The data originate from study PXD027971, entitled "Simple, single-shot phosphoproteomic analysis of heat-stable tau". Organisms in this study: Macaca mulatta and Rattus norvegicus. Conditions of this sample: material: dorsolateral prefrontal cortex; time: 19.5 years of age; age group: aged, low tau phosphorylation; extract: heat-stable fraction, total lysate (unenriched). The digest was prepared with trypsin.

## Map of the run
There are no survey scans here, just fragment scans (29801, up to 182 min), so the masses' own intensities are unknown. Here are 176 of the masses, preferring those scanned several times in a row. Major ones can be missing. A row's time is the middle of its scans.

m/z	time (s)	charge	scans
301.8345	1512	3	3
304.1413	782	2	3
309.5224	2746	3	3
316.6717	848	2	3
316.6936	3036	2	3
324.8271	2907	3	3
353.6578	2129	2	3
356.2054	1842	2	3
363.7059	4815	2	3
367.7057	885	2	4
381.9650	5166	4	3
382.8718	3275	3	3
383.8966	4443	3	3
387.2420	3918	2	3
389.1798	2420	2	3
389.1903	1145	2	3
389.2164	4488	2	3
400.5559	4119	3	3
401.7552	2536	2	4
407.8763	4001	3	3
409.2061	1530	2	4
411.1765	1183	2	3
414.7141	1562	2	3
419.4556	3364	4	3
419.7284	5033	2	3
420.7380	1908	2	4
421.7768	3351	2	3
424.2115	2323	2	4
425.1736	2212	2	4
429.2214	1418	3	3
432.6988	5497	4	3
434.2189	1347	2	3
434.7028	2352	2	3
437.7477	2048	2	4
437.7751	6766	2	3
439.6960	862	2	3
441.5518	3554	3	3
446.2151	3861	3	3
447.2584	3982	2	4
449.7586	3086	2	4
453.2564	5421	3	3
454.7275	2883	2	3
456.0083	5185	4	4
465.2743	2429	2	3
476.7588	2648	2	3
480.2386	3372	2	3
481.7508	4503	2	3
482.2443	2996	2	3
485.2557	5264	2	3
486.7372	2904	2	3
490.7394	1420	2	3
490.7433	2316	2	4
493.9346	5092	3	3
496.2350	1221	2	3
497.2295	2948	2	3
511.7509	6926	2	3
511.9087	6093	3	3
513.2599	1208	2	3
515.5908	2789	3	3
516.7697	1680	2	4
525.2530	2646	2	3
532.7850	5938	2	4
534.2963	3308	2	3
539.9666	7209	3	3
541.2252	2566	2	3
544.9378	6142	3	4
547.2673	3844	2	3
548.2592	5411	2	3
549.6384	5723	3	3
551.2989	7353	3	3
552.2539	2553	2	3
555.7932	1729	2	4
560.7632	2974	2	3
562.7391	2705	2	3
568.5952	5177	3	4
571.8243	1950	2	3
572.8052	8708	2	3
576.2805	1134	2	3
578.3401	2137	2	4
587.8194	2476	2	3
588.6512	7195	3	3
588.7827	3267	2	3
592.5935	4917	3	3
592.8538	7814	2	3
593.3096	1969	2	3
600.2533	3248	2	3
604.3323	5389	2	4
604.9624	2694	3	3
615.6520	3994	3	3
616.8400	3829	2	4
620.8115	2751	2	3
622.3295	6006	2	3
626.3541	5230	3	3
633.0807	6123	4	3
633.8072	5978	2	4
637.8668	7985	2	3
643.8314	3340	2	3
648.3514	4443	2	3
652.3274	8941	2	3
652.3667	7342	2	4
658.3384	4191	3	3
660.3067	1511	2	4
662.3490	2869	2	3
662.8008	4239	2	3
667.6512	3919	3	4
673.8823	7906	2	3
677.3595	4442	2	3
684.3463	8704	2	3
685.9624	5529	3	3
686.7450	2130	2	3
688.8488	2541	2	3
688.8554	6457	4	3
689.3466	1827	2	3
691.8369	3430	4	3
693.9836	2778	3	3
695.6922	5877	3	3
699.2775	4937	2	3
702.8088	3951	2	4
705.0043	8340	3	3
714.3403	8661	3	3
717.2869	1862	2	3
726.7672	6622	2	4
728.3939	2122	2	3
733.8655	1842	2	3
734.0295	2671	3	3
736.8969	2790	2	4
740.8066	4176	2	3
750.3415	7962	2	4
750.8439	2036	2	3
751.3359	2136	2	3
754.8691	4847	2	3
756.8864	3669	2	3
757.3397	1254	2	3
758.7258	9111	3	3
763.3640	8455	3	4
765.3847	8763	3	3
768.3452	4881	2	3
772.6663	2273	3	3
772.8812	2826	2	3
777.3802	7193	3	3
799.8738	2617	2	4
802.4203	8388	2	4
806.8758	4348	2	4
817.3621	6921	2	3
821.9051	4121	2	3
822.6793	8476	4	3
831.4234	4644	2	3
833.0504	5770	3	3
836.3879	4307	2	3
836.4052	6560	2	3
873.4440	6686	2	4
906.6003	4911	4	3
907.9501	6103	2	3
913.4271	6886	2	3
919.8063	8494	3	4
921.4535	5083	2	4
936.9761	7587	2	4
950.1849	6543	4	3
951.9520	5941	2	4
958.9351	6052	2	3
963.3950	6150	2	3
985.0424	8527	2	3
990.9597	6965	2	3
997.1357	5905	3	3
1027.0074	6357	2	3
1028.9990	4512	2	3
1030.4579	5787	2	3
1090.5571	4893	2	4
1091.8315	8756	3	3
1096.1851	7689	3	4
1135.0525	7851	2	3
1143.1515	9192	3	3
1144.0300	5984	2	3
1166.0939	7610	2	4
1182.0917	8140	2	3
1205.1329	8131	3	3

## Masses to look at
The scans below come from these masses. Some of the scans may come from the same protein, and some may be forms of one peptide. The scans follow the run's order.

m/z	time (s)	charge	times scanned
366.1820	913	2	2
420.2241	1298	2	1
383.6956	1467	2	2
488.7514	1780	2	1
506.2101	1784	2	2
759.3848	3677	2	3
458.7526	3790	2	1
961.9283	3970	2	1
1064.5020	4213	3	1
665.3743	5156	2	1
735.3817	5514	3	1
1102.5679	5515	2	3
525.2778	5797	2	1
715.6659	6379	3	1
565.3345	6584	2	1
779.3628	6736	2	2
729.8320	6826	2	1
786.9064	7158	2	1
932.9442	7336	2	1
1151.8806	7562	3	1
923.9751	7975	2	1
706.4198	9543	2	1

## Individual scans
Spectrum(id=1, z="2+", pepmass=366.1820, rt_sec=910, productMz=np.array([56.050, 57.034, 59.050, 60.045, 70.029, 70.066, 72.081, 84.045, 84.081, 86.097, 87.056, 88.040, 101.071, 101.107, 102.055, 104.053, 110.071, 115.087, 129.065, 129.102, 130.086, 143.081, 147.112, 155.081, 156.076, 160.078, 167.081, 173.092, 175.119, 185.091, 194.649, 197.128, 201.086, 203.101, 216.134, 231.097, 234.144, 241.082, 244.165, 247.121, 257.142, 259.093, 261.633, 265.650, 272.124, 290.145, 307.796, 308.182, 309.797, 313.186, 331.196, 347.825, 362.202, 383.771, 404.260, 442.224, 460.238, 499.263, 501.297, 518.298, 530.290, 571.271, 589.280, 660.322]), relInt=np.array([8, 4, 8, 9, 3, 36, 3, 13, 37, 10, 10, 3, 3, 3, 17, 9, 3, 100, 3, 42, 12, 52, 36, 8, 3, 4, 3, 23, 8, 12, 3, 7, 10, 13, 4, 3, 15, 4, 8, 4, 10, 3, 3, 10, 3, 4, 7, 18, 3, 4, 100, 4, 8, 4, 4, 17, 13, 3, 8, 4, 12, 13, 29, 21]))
Rank 1: AAEEPSK - secure
Protein: Myristoylated alanine-rich C-kinase substrate (MARCKS, A0A1D5Q102)
Identified fragments: 147.11 = y1; 234.14 = y2; 331.20 = y3; 460.24 = y4; 589.28 = y5; 660.32 = y6; 143.08 = b2; 272.12 = b3; 129.10 = y1-18; 130.09 = y1-17; 216.13 = y2-18; 313.19 = y3-18; 442.22 = y4-18; 571.27 = y5-18; 115.09 = a2; 167.08 = PS-18 internal; 173.09 = AE-28 internal; 185.09 = PS internal; 201.09 = AE internal; 231.10 = EE-28 internal; 241.08 = EE-18 internal; 259.09 = EE internal; 60.05 = immonium S; 70.07 = immonium P; 84.05 = immonium E-18; 84.08 = immonium K-17; 101.11 = immonium K; 102.06 = immonium E

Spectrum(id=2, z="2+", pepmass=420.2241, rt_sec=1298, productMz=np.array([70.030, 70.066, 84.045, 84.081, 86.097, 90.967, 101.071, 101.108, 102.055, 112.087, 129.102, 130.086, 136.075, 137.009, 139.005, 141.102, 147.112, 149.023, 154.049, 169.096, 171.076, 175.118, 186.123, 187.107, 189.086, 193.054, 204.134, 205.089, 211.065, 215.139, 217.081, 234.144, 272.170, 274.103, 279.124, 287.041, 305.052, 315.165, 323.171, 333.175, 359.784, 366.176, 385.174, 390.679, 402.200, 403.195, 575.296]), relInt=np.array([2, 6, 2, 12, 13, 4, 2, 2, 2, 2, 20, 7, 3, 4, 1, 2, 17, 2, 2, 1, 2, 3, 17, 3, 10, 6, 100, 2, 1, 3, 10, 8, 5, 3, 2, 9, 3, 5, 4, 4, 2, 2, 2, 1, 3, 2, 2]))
Rank 1: GKESHPGK - outside chance
Protein: Helicase-like transcription factor (Hltf, A0A8I6AF43, Rattus norvegicus), if the peptide is right
Identified fragments: 147.11 = y1; 204.13 = y2; 186.12 = b2; 315.17 = b3; 402.20 = b4; 129.10 = y1-18; 130.09 = y1-17; 187.11 = y2-17; 169.10 = b2-17; 385.17 = b4-17; 189.09 = ES-28 internal; 217.08 = ES internal; 70.07 = immonium P; 84.05 = immonium E-18; 84.08 = immonium K-17; 101.11 = immonium K; 102.06 = immonium E

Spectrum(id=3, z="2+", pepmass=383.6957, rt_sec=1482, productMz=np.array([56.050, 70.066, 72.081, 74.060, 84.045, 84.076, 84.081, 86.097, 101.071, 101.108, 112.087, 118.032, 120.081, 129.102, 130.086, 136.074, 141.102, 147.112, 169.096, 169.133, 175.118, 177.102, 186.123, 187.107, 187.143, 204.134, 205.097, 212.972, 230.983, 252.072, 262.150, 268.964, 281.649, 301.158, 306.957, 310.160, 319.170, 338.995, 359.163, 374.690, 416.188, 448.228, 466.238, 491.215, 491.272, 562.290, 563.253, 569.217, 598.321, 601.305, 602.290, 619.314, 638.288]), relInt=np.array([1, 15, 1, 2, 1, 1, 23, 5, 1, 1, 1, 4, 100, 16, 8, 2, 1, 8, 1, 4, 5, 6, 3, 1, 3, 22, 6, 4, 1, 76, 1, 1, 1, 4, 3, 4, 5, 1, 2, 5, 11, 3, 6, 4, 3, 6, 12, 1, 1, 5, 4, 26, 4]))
Rank 1: KDGFGSR - favoured; else GKDFSGR - outside chance
More than one peptide fits the precursor and some of the fragments.
Protein: Homeobox A6 (HOXA6, A0A5F8A595), if the peptide is right
Identified fragments (top candidate): 175.12 = y1; 262.15 = y2; 319.17 = y3; 466.24 = y4; 638.29 = y6; 301.16 = y3-18; 448.23 = y4-18; 101.11 = a1; 374.69 = precursor-18^2; 84.08 = immonium K-17; 112.09 = immonium R-17; 120.08 = immonium F

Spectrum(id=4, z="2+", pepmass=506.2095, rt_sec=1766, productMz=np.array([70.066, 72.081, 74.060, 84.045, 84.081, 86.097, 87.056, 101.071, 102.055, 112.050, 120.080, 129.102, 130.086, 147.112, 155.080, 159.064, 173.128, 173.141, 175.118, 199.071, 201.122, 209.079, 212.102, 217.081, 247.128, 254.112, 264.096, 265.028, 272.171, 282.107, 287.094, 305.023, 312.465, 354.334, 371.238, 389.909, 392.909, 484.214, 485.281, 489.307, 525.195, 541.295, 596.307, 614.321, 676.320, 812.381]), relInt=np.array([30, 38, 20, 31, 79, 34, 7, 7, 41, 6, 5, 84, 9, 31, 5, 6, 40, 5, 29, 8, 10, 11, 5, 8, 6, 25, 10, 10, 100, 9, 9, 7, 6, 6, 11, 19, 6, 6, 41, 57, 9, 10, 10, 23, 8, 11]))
Rank 1: EST(ph)ENVPR - favoured; else ES(ph)TENVPR - outside chance
Too few site-determining ions to place the modification firmly.
Protein: Pro-neuropeptide Y (NPY, Q9XSW6)
Identified fragments (top candidate): 175.12 = y1; 272.17 = y2; 371.24 = y3; 485.28 = y4; 614.32 = y5; 217.08 = b2; 596.31 = y5-18; 199.07 = b2-18; 102.06 = a1; 70.07 = immonium P; 72.08 = immonium V; 84.05 = immonium E-18; 87.06 = immonium N

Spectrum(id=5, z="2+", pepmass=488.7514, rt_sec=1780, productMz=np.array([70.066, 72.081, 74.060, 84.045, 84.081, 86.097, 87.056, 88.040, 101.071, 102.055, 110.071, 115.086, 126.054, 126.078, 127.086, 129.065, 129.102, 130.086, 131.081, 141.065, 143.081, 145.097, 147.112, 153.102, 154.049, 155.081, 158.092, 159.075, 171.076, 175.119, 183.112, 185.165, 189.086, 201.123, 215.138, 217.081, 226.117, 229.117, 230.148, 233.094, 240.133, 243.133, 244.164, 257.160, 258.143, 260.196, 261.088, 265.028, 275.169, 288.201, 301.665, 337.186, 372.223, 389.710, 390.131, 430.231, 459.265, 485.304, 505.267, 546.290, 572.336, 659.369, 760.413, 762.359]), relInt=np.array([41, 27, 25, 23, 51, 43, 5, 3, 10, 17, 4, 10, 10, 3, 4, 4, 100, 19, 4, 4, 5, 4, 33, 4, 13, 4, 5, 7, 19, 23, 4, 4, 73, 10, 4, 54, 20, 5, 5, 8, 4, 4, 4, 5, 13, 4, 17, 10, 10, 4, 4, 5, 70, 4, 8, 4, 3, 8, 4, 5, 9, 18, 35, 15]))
Rank 1: SETSSLPQK - secure
Protein: Cilia- and flagella-associated protein 36 (CFAP36, F6ZYI0)
Identified fragments: 147.11 = y1; 275.17 = y2; 372.22 = y3; 485.30 = y4; 572.34 = y5; 659.37 = y6; 760.41 = y7; 217.08 = b2; 129.10 = y1-18; 130.09 = y1-17; 257.16 = y2-18; 258.14 = y2-17; 189.09 = a2; 183.11 = SL-18 internal; 201.12 = SL internal; 226.12 = PQ internal; 70.07 = immonium P; 74.06 = immonium T; 84.05 = immonium E-18; 84.08 = immonium K-17; 86.10 = immonium L/I; 101.07 = immonium Q; 102.06 = immonium E

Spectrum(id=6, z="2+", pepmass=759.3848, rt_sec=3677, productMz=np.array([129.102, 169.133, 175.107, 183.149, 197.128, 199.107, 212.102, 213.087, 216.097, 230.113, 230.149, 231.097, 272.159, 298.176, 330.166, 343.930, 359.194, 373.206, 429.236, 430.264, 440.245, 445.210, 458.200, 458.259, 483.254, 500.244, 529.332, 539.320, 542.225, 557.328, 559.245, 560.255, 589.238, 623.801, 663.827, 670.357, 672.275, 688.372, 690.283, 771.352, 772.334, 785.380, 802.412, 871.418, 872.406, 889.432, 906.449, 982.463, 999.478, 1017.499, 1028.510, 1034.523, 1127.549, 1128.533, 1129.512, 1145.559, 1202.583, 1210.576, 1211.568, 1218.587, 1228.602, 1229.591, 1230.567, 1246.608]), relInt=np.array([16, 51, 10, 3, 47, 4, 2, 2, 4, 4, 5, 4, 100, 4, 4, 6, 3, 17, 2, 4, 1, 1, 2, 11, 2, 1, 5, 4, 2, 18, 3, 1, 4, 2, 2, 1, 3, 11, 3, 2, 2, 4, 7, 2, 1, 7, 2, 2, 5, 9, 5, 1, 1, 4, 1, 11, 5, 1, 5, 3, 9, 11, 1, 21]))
Rank 1: no peptide assigned

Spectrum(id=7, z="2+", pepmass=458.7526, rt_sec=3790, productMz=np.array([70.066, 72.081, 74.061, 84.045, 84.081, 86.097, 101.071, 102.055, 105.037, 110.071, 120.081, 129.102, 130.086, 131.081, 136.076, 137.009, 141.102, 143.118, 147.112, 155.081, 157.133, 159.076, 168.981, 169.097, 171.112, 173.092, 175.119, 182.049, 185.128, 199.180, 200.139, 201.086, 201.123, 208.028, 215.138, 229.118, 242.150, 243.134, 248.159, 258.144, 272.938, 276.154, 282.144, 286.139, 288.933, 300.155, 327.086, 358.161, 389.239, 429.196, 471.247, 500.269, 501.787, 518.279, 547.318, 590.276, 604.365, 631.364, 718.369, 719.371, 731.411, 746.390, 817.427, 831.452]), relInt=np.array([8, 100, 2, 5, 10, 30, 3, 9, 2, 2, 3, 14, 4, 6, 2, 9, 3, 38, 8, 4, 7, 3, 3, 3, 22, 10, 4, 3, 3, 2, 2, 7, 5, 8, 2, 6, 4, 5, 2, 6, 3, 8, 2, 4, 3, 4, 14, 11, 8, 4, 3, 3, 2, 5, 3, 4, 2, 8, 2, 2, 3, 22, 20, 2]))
Rank 1: VADLELEK - secure
Protein: Calcium/calmodulin-dependent protein kinase type IV (CAMK4, H9ER84)
Identified fragments: 147.11 = y1; 276.15 = y2; 389.24 = y3; 518.28 = y4; 631.36 = y5; 746.39 = y6; 817.43 = y7; 171.11 = b2; 286.14 = b3; 129.10 = y1-18; 130.09 = y1-17; 500.27 = y4-18; 143.12 = a2; 258.14 = a3; 201.12 = DL-28 internal; 215.14 = LE-28 internal; 229.12 = DL internal; 243.13 = LE internal; 300.16 = ADL internal; 358.16 = DLE internal; 429.20 = ADLE internal; 471.25 = DLEL internal; 72.08 = immonium V; 84.05 = immonium E-18; 84.08 = immonium K-17; 86.10 = immonium L/I; 102.06 = immonium E

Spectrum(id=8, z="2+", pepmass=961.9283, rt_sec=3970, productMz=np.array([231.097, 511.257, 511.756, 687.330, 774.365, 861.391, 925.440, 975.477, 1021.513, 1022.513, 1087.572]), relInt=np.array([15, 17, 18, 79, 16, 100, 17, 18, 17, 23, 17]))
Rank 1: TESGEDTDLISSPQEEGK picked at isotope +1 - probable
Protein: Trans-golgi network protein 2 (TGOLN2, A0A1D5QHS8)
Identified fragments: 687.33 = y6; 774.37 = y7; 861.39 = y8; 1087.57 = y10; 231.10 = b2

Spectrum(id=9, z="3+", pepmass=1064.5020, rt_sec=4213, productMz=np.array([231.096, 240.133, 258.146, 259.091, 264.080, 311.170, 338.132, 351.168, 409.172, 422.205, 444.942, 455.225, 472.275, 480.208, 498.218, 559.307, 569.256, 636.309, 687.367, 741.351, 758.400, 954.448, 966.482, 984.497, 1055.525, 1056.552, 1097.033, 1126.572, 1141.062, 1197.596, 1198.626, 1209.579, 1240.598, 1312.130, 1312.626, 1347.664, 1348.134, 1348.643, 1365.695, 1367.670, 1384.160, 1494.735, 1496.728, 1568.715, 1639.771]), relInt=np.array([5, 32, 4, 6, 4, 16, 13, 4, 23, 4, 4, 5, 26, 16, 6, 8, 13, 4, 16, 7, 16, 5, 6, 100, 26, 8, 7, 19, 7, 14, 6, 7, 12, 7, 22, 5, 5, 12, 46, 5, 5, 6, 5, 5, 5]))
Rank 1: EEPAAAGSGAASPSAAEKDEPAAAAPEAGASPVEK - probable
Protein: Myristoylated alanine-rich C-kinase substrate (MARCKS, A0A1D5Q102)
Identified fragments: 472.28 = y4; 559.31 = y5; 687.37 = y7; 758.40 = y8; 984.50 = y10; 1055.53 = y11; 1126.57 = y12; 1197.60 = y13; 1365.70 = y15; 1494.74 = y16; 1097.03 = y23^2; 1312.13 = y29^2; 259.09 = b2; 498.22 = b5; 569.26 = b6; 258.15 = y2-18; 966.48 = y10-18; 338.13 = b3-18; 409.17 = b4-18; 480.21 = b5-18; 231.10 = a2; 240.13 = PAA internal; 311.17 = PAAA internal; 455.23 = PAAAGS internal

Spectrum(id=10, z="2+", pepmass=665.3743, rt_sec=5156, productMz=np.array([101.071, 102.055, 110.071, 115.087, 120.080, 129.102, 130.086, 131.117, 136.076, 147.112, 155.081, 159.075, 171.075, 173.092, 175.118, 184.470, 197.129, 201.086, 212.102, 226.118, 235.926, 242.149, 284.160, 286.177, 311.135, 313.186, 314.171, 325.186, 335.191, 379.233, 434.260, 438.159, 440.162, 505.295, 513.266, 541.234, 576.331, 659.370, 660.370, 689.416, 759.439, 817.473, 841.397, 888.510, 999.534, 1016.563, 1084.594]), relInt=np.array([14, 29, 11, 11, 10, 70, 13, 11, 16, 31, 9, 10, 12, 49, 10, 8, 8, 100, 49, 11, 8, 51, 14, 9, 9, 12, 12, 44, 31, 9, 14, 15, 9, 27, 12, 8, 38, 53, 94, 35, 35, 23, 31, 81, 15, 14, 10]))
Rank 1: AELQAQLAAVSTK - secure
Protein: a variant or close relative of Golgin A3 (EGK_04383, G7N6J1)
Identified fragments: 147.11 = y1; 335.19 = y3; 434.26 = y4; 505.30 = y5; 576.33 = y6; 689.42 = y7; 817.47 = y8; 888.51 = y9; 1016.56 = y10; 201.09 = b2; 314.17 = b3; 513.27 = b5; 129.10 = y1-18; 130.09 = y1-17; 999.53 = y10-17; 173.09 = a2; 286.18 = a3; 242.15 = LQ internal; 313.19 = LQA internal; 101.07 = immonium Q; 102.06 = immonium E

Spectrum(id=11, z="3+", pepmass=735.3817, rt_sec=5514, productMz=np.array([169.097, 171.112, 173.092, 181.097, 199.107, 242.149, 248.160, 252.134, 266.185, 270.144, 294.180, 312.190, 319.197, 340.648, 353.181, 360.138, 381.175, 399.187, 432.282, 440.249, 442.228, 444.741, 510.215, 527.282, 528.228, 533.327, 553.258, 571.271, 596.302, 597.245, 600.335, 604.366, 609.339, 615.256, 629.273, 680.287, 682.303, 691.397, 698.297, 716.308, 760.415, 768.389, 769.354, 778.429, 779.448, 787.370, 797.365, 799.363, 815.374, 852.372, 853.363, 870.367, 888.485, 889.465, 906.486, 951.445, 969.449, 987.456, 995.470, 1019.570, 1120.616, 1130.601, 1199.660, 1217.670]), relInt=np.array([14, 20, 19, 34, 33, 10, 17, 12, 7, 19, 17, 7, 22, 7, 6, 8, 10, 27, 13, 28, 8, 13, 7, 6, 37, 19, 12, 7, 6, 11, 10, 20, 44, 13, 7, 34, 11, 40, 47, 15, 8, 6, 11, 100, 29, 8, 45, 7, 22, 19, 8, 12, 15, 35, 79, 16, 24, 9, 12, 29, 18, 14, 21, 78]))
Rank 1: ATPATEESTVPTIQSSATLATK - secure
Protein: CaM kinase-like vesicle-associated protein (CAMKV, H9FZN0)
Identified fragments: 248.16 = y2; 319.20 = y3; 432.28 = y4; 533.33 = y5; 604.37 = y6; 691.40 = y7; 778.43 = y8; 906.49 = y9; 1019.57 = y10; 1120.62 = y11; 1217.67 = y12; 609.34 = y12^2; 173.09 = b2; 270.14 = b3; 442.23 = b5; 571.27 = b6; 987.46 = b10; 760.42 = y8-18; 889.47 = y9-17; 444.74 = y9-18^2; 1199.66 = y12-18; 600.34 = y12-18^2; 252.13 = b3-18; 553.26 = b6-18; 682.30 = b7-18; 969.45 = b10-18; 242.15 = a3; 169.10 = PA internal; 171.11 = TP-28 internal; 181.10 = TP-18 internal; 199.11 = TP internal; 294.18 = PTI-18 internal; 312.19 = PTI internal; 360.14 = TEE internal; 399.19 = PATE internal; 440.25 = PTIQ internal; 527.28 = PTIQS internal; 528.23 = PATEE internal; 615.26 = PATEES internal

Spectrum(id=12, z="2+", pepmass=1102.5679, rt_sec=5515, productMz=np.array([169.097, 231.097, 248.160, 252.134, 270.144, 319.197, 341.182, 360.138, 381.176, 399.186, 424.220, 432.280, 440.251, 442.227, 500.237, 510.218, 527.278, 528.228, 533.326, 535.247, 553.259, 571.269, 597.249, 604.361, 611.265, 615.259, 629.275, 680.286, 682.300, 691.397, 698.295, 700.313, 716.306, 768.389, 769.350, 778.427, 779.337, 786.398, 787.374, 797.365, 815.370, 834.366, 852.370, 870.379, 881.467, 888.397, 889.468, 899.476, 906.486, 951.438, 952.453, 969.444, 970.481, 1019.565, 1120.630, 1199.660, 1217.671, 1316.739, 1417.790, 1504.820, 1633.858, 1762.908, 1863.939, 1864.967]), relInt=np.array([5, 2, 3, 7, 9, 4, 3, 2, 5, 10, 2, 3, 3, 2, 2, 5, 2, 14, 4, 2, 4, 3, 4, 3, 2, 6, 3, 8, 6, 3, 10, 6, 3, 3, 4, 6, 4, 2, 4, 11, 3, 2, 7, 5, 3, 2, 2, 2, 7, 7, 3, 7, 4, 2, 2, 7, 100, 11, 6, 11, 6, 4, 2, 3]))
The same neutral mass as scan 11, at another charge and at about the same time. Shared peaks include scan 11's y5, y6, y7, y8, y9, y10, y11 and y12.
Rank 1: ATPATEESTVPTIQSSATLATK - secure
Protein: CaM kinase-like vesicle-associated protein (CAMKV, H9FZN0)
Identified fragments: 248.16 = y2; 319.20 = y3; 432.28 = y4; 533.33 = y5; 604.36 = y6; 691.40 = y7; 778.43 = y8; 906.49 = y9; 1019.57 = y10; 1120.63 = y11; 1217.67 = y12; 1316.74 = y13; 1417.79 = y14; 1504.82 = y15; 1633.86 = y16; 1762.91 = y17; 1863.94 = y18; 270.14 = b3; 341.18 = b4; 442.23 = b5; 571.27 = b6; 700.31 = b7; 888.40 = b9; 889.47 = y9-17; 1199.66 = y12-18; 252.13 = b3-18; 424.22 = b5-18; 553.26 = b6-18; 682.30 = b7-18; 870.38 = b9-18; 969.44 = b10-18; 169.10 = PA internal; 231.10 = TE internal; 360.14 = TEE internal; 399.19 = PATE internal; 440.25 = PTIQ internal; 527.28 = PTIQS internal; 528.23 = PATEE internal; 615.26 = PATEES internal

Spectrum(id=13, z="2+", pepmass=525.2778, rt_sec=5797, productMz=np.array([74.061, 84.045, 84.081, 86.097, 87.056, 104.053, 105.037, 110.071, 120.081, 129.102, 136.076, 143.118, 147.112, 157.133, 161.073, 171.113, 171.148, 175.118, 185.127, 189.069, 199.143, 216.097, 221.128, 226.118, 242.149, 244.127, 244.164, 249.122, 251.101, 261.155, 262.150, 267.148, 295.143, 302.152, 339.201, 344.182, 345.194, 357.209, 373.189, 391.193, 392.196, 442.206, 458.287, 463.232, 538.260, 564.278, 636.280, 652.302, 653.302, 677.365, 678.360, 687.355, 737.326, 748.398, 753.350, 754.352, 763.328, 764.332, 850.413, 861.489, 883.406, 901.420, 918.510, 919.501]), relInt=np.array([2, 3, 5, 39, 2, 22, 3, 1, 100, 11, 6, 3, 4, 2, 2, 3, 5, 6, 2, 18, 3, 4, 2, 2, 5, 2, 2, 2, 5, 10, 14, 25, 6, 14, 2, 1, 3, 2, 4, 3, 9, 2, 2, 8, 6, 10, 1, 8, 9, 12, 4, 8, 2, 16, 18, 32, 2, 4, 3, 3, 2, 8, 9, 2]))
Rank 1: MGLALTAMNK - secure
Protein: Small glutamine-rich tetratricopeptide repeat-containing protein beta (SGTB, F6WDT2)
Identified fragments: 147.11 = y1; 261.16 = y2; 392.20 = y3; 463.23 = y4; 564.28 = y5; 677.37 = y6; 748.40 = y7; 861.49 = y8; 918.51 = y9; 189.07 = b2; 302.15 = b3; 373.19 = b4; 129.10 = y1-18; 244.13 = y2-17; 161.07 = a2; 345.19 = a4; 242.15 = GLA internal; 357.21 = ALTA internal; 74.06 = immonium T; 84.08 = immonium K-17; 86.10 = immonium L/I; 87.06 = immonium N; 104.05 = immonium M
Probable co-eluting peptide: FFTNFESR [z=2] - 175.12 = y1; 262.15 = y2; 295.14 = b2; 391.19 = y3; 538.26 = y4; 652.30 = y5; 753.35 = y6

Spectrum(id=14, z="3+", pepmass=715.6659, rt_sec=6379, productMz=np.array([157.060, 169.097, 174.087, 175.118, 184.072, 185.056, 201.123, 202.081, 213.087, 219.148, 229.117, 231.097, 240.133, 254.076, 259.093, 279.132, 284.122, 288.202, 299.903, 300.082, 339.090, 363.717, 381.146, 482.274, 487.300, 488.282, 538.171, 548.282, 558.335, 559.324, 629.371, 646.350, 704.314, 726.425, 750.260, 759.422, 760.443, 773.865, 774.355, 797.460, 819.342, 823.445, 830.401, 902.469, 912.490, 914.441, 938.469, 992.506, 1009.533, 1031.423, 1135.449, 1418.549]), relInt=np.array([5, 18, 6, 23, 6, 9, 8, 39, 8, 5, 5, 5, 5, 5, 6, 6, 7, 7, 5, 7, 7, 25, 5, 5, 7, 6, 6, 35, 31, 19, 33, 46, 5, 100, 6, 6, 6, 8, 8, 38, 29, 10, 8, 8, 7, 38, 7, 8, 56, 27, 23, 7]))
Rank 1: none found

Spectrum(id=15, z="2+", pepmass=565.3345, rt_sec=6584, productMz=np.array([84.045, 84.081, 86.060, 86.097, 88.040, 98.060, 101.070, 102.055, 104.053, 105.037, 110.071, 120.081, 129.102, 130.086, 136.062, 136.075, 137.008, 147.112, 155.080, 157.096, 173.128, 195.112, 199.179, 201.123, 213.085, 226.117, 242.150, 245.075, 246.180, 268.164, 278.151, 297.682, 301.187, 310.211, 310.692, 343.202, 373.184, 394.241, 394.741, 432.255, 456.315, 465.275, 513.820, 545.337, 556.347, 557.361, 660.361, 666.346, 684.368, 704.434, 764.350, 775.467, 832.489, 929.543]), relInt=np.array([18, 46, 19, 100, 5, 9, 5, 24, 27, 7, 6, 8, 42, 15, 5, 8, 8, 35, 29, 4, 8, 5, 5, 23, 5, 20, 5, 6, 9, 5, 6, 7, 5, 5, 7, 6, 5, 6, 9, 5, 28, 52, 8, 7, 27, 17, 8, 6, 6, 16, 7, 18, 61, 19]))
Rank 1: ISPGAFTPLVK - secure
Protein: Decorin (DCN, G7N7Y2)
Identified fragments: 147.11 = y1; 246.18 = y2; 456.32 = y4; 557.36 = y5; 704.43 = y6; 775.47 = y7; 832.49 = y8; 929.54 = y9; 465.28 = y9^2; 201.12 = b2; 129.10 = y1-18; 130.09 = y1-17; 173.13 = a2; 155.08 = PG internal; 226.12 = PGA internal; 310.21 = PLV internal; 373.18 = PGAF internal; 84.08 = immonium K-17; 86.10 = immonium L/I; 120.08 = immonium F

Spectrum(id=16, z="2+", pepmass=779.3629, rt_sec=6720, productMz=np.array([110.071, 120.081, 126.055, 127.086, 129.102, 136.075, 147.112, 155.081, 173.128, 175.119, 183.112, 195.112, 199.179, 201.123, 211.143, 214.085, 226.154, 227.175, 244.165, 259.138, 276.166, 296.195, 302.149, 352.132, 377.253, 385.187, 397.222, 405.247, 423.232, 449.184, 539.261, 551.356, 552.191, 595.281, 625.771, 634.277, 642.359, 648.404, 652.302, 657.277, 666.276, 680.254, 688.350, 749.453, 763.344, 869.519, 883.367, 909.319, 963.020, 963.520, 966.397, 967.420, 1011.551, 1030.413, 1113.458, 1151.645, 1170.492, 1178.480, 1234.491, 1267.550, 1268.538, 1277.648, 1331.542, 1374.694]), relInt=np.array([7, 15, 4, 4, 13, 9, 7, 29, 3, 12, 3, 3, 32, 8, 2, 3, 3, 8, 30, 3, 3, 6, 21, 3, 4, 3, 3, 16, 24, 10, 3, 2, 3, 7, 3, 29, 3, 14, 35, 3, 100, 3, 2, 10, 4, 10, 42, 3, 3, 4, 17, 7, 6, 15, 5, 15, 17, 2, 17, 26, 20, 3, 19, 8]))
Rank 1: none found

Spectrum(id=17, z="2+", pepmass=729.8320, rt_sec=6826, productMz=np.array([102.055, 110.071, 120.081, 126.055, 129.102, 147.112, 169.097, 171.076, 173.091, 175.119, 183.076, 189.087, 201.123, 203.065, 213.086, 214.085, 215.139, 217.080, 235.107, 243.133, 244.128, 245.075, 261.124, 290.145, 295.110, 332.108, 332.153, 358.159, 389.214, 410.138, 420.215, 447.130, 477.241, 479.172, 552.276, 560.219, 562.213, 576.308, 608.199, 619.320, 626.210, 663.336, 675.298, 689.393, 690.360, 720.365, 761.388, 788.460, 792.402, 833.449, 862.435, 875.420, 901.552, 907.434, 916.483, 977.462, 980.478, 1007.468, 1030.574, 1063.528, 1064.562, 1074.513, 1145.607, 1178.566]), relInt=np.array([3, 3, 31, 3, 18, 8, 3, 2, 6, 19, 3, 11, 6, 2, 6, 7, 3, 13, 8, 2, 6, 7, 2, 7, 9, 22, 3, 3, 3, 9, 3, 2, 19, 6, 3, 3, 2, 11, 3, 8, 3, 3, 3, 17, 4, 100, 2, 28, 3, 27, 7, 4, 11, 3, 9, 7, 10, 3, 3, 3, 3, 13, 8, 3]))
Rank 1: SEDFM(ox)LPAYVDR - secure
Protein: Cytochrome c oxidase subunit 4 (COX4I1, F7HCZ5)
Identified fragments: 175.12 = y1; 290.15 = y2; 389.21 = y3; 552.28 = y4; 720.37 = y6; 833.45 = y7; 980.48 = y8; 217.08 = b2; 332.11 = b3; 479.17 = b4; 626.21 = b5; 916.48 = y8-64; 562.21 = b5-64; 608.20 = b5-18; 675.30 = b6-64; 189.09 = a2; 169.10 = PA internal; 235.11 = AY internal; 245.08 = ED internal; 261.12 = M(ox)L internal; 295.11 = FM(ox) internal; 410.14 = DFM(ox) internal; 102.06 = immonium E; 120.08 = immonium F

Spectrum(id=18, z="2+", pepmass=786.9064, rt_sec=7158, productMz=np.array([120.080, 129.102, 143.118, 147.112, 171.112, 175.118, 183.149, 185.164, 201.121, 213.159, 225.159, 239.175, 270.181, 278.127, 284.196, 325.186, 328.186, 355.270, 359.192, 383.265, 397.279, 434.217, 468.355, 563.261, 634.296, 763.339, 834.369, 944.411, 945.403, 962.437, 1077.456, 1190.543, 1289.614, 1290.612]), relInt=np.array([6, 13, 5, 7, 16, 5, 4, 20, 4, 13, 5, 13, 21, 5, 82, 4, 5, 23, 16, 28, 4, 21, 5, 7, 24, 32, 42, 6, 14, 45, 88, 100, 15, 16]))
Rank 1: LGLVLDQAEAEGVCR - secure
Protein: Calcyphosin (CAPS, A0A5F7ZLB5)
Identified fragments: 175.12 = y1; 278.13 = y2; 434.22 = y4; 563.26 = y5; 634.30 = y6; 763.34 = y7; 834.37 = y8; 962.44 = y9; 1077.46 = y10; 1190.54 = y11; 1289.61 = y12; 171.11 = b2; 284.20 = b3; 383.27 = b4; 945.40 = y9-17; 143.12 = a2; 355.27 = a4; 185.16 = LV-28 internal; 213.16 = LV internal; 270.18 = GLV internal; 328.19 = VLD internal; 1290.61 = y12 13C

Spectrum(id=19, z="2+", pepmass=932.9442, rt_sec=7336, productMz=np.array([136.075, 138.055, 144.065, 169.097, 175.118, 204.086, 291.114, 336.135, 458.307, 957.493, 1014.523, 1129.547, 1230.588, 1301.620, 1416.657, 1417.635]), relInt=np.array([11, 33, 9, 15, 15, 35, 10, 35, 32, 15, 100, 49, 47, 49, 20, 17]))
Rank 1: FGMLDATDGPGTEDVALR - secure
Protein: Myosin phosphatase Rho-interacting protein (MPRIP, A0A1D5R762)
Identified fragments: 175.12 = y1; 458.31 = y4; 957.49 = y9; 1014.52 = y10; 1129.55 = y11; 1230.59 = y12; 1301.62 = y13; 1416.66 = y14; 336.14 = b3

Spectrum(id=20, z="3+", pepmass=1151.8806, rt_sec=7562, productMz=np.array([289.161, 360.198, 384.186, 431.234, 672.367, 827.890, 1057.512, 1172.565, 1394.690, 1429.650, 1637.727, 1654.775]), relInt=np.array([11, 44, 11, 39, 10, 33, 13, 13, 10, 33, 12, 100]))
Rank 1: LSLPNTAWGSPSPEAAGYPGAGAEDEQQQLAANR - uncertain
Protein: MTSS I-BAR domain containing 2 (MTSS2, A0A1D5QYL3), if the peptide is right
Identified fragments: 289.16 = y2; 360.20 = y3; 431.23 = y4; 1172.57 = y10; 1429.65 = y13; 1654.78 = y16; 827.89 = y16^2; 384.19 = PNTA internal

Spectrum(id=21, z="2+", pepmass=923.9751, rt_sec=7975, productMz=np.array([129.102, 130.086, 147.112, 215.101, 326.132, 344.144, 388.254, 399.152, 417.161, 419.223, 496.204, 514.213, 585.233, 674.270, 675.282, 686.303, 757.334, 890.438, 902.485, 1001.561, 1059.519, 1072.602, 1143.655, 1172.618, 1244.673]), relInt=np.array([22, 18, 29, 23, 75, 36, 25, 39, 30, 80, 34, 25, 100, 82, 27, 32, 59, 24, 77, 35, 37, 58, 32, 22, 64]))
Rank 1: (ac)-ATESTATAAVAAELVSANK - secure
Protein: Nuclear autoantigenic sperm protein (NASP, F7GR05)
Identified fragments: 147.11 = y1; 419.22 = y4; 902.49 = y9; 1001.56 = y10; 1072.60 = y11; 1143.66 = y12; 1244.67 = y13; 215.10 = b2; 344.14 = b3; 129.10 = y1-18; 130.09 = y1-17; 326.13 = b3-18; 514.21 = b5-18; 686.30 = b7-18; 757.33 = b8-18

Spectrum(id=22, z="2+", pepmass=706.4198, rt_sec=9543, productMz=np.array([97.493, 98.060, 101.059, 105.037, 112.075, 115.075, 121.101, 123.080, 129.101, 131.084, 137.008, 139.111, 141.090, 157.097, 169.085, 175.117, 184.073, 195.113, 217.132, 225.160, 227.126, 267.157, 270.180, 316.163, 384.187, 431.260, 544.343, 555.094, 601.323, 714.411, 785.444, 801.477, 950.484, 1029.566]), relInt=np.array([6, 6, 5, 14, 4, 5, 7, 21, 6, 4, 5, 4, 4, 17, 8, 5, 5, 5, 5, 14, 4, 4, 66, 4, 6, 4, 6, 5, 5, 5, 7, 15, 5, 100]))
Rank 1: GVLIPFALSLPER - secure
Protein: Kelch repeat and BTB domain-containing protein 11 (KBTBD11, H9F3Q1)
Identified fragments: 175.12 = y1; 601.32 = y5; 714.41 = y6; 785.44 = y7; 1029.57 = y9; 157.10 = b2; 270.18 = b3; 384.19 = y3-17; 129.10 = a2; 316.16 = PFA internal

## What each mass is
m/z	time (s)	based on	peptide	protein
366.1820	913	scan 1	AAEEPSK	MARCKS
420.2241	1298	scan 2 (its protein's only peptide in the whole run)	GKESHPGK (only a guess)	Hltf, if the peptide is right (rests on one peptide)
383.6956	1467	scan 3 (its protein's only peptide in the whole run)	KDGFGSR (uncertain)	HOXA6, if the peptide is right (rests on one peptide)
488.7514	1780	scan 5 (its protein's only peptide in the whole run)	SETSSLPQK	CFAP36 (rests on one peptide)
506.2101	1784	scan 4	EST(ph)ENVPR (site uncertain)	NPY
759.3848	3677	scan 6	unlabelled	-
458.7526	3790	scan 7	VADLELEK	CAMK4
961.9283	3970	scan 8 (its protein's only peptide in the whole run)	TESGEDTDLISSPQEEGK picked at isotope +1	TGOLN2 (rests on one peptide)
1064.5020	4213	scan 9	EEPAAAGSGAASPSAAEKDEPAAAAPEAGASPVEK	MARCKS
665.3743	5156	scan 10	AELQAQLAAVSTK	a variant or close relative of Golgin A3 (G7N6J1)
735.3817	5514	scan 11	ATPATEESTVPTIQSSATLATK	CAMKV
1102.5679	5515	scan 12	ATPATEESTVPTIQSSATLATK	CAMKV
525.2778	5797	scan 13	MGLALTAMNK	SGTB
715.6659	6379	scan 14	unlabelled	-
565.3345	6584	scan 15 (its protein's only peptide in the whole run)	ISPGAFTPLVK	DCN (rests on one peptide)
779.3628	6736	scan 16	unlabelled	-
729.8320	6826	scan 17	SEDFM(ox)LPAYVDR	COX4I1
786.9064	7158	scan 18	LGLVLDQAEAEGVCR	CAPS
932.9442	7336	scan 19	FGMLDATDGPGTEDVALR	MPRIP
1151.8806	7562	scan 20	LSLPNTAWGSPSPEAAGYPGAGAEDEQQQLAANR (uncertain)	MTSS2, if the peptide is right
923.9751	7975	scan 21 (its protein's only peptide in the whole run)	(ac)-ATESTATAAVAAELVSANK	NASP (rests on one peptide)
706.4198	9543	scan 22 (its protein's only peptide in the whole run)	GVLIPFALSLPER	KBTBD11 (rests on one peptide)

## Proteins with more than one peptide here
- Scans 1 and 9: 2 peptides of Myristoylated alanine-rich C-kinase substrate (MARCKS, A0A1D5Q102). These scans cover residues 70-104 and 256-262 of its 331 residues.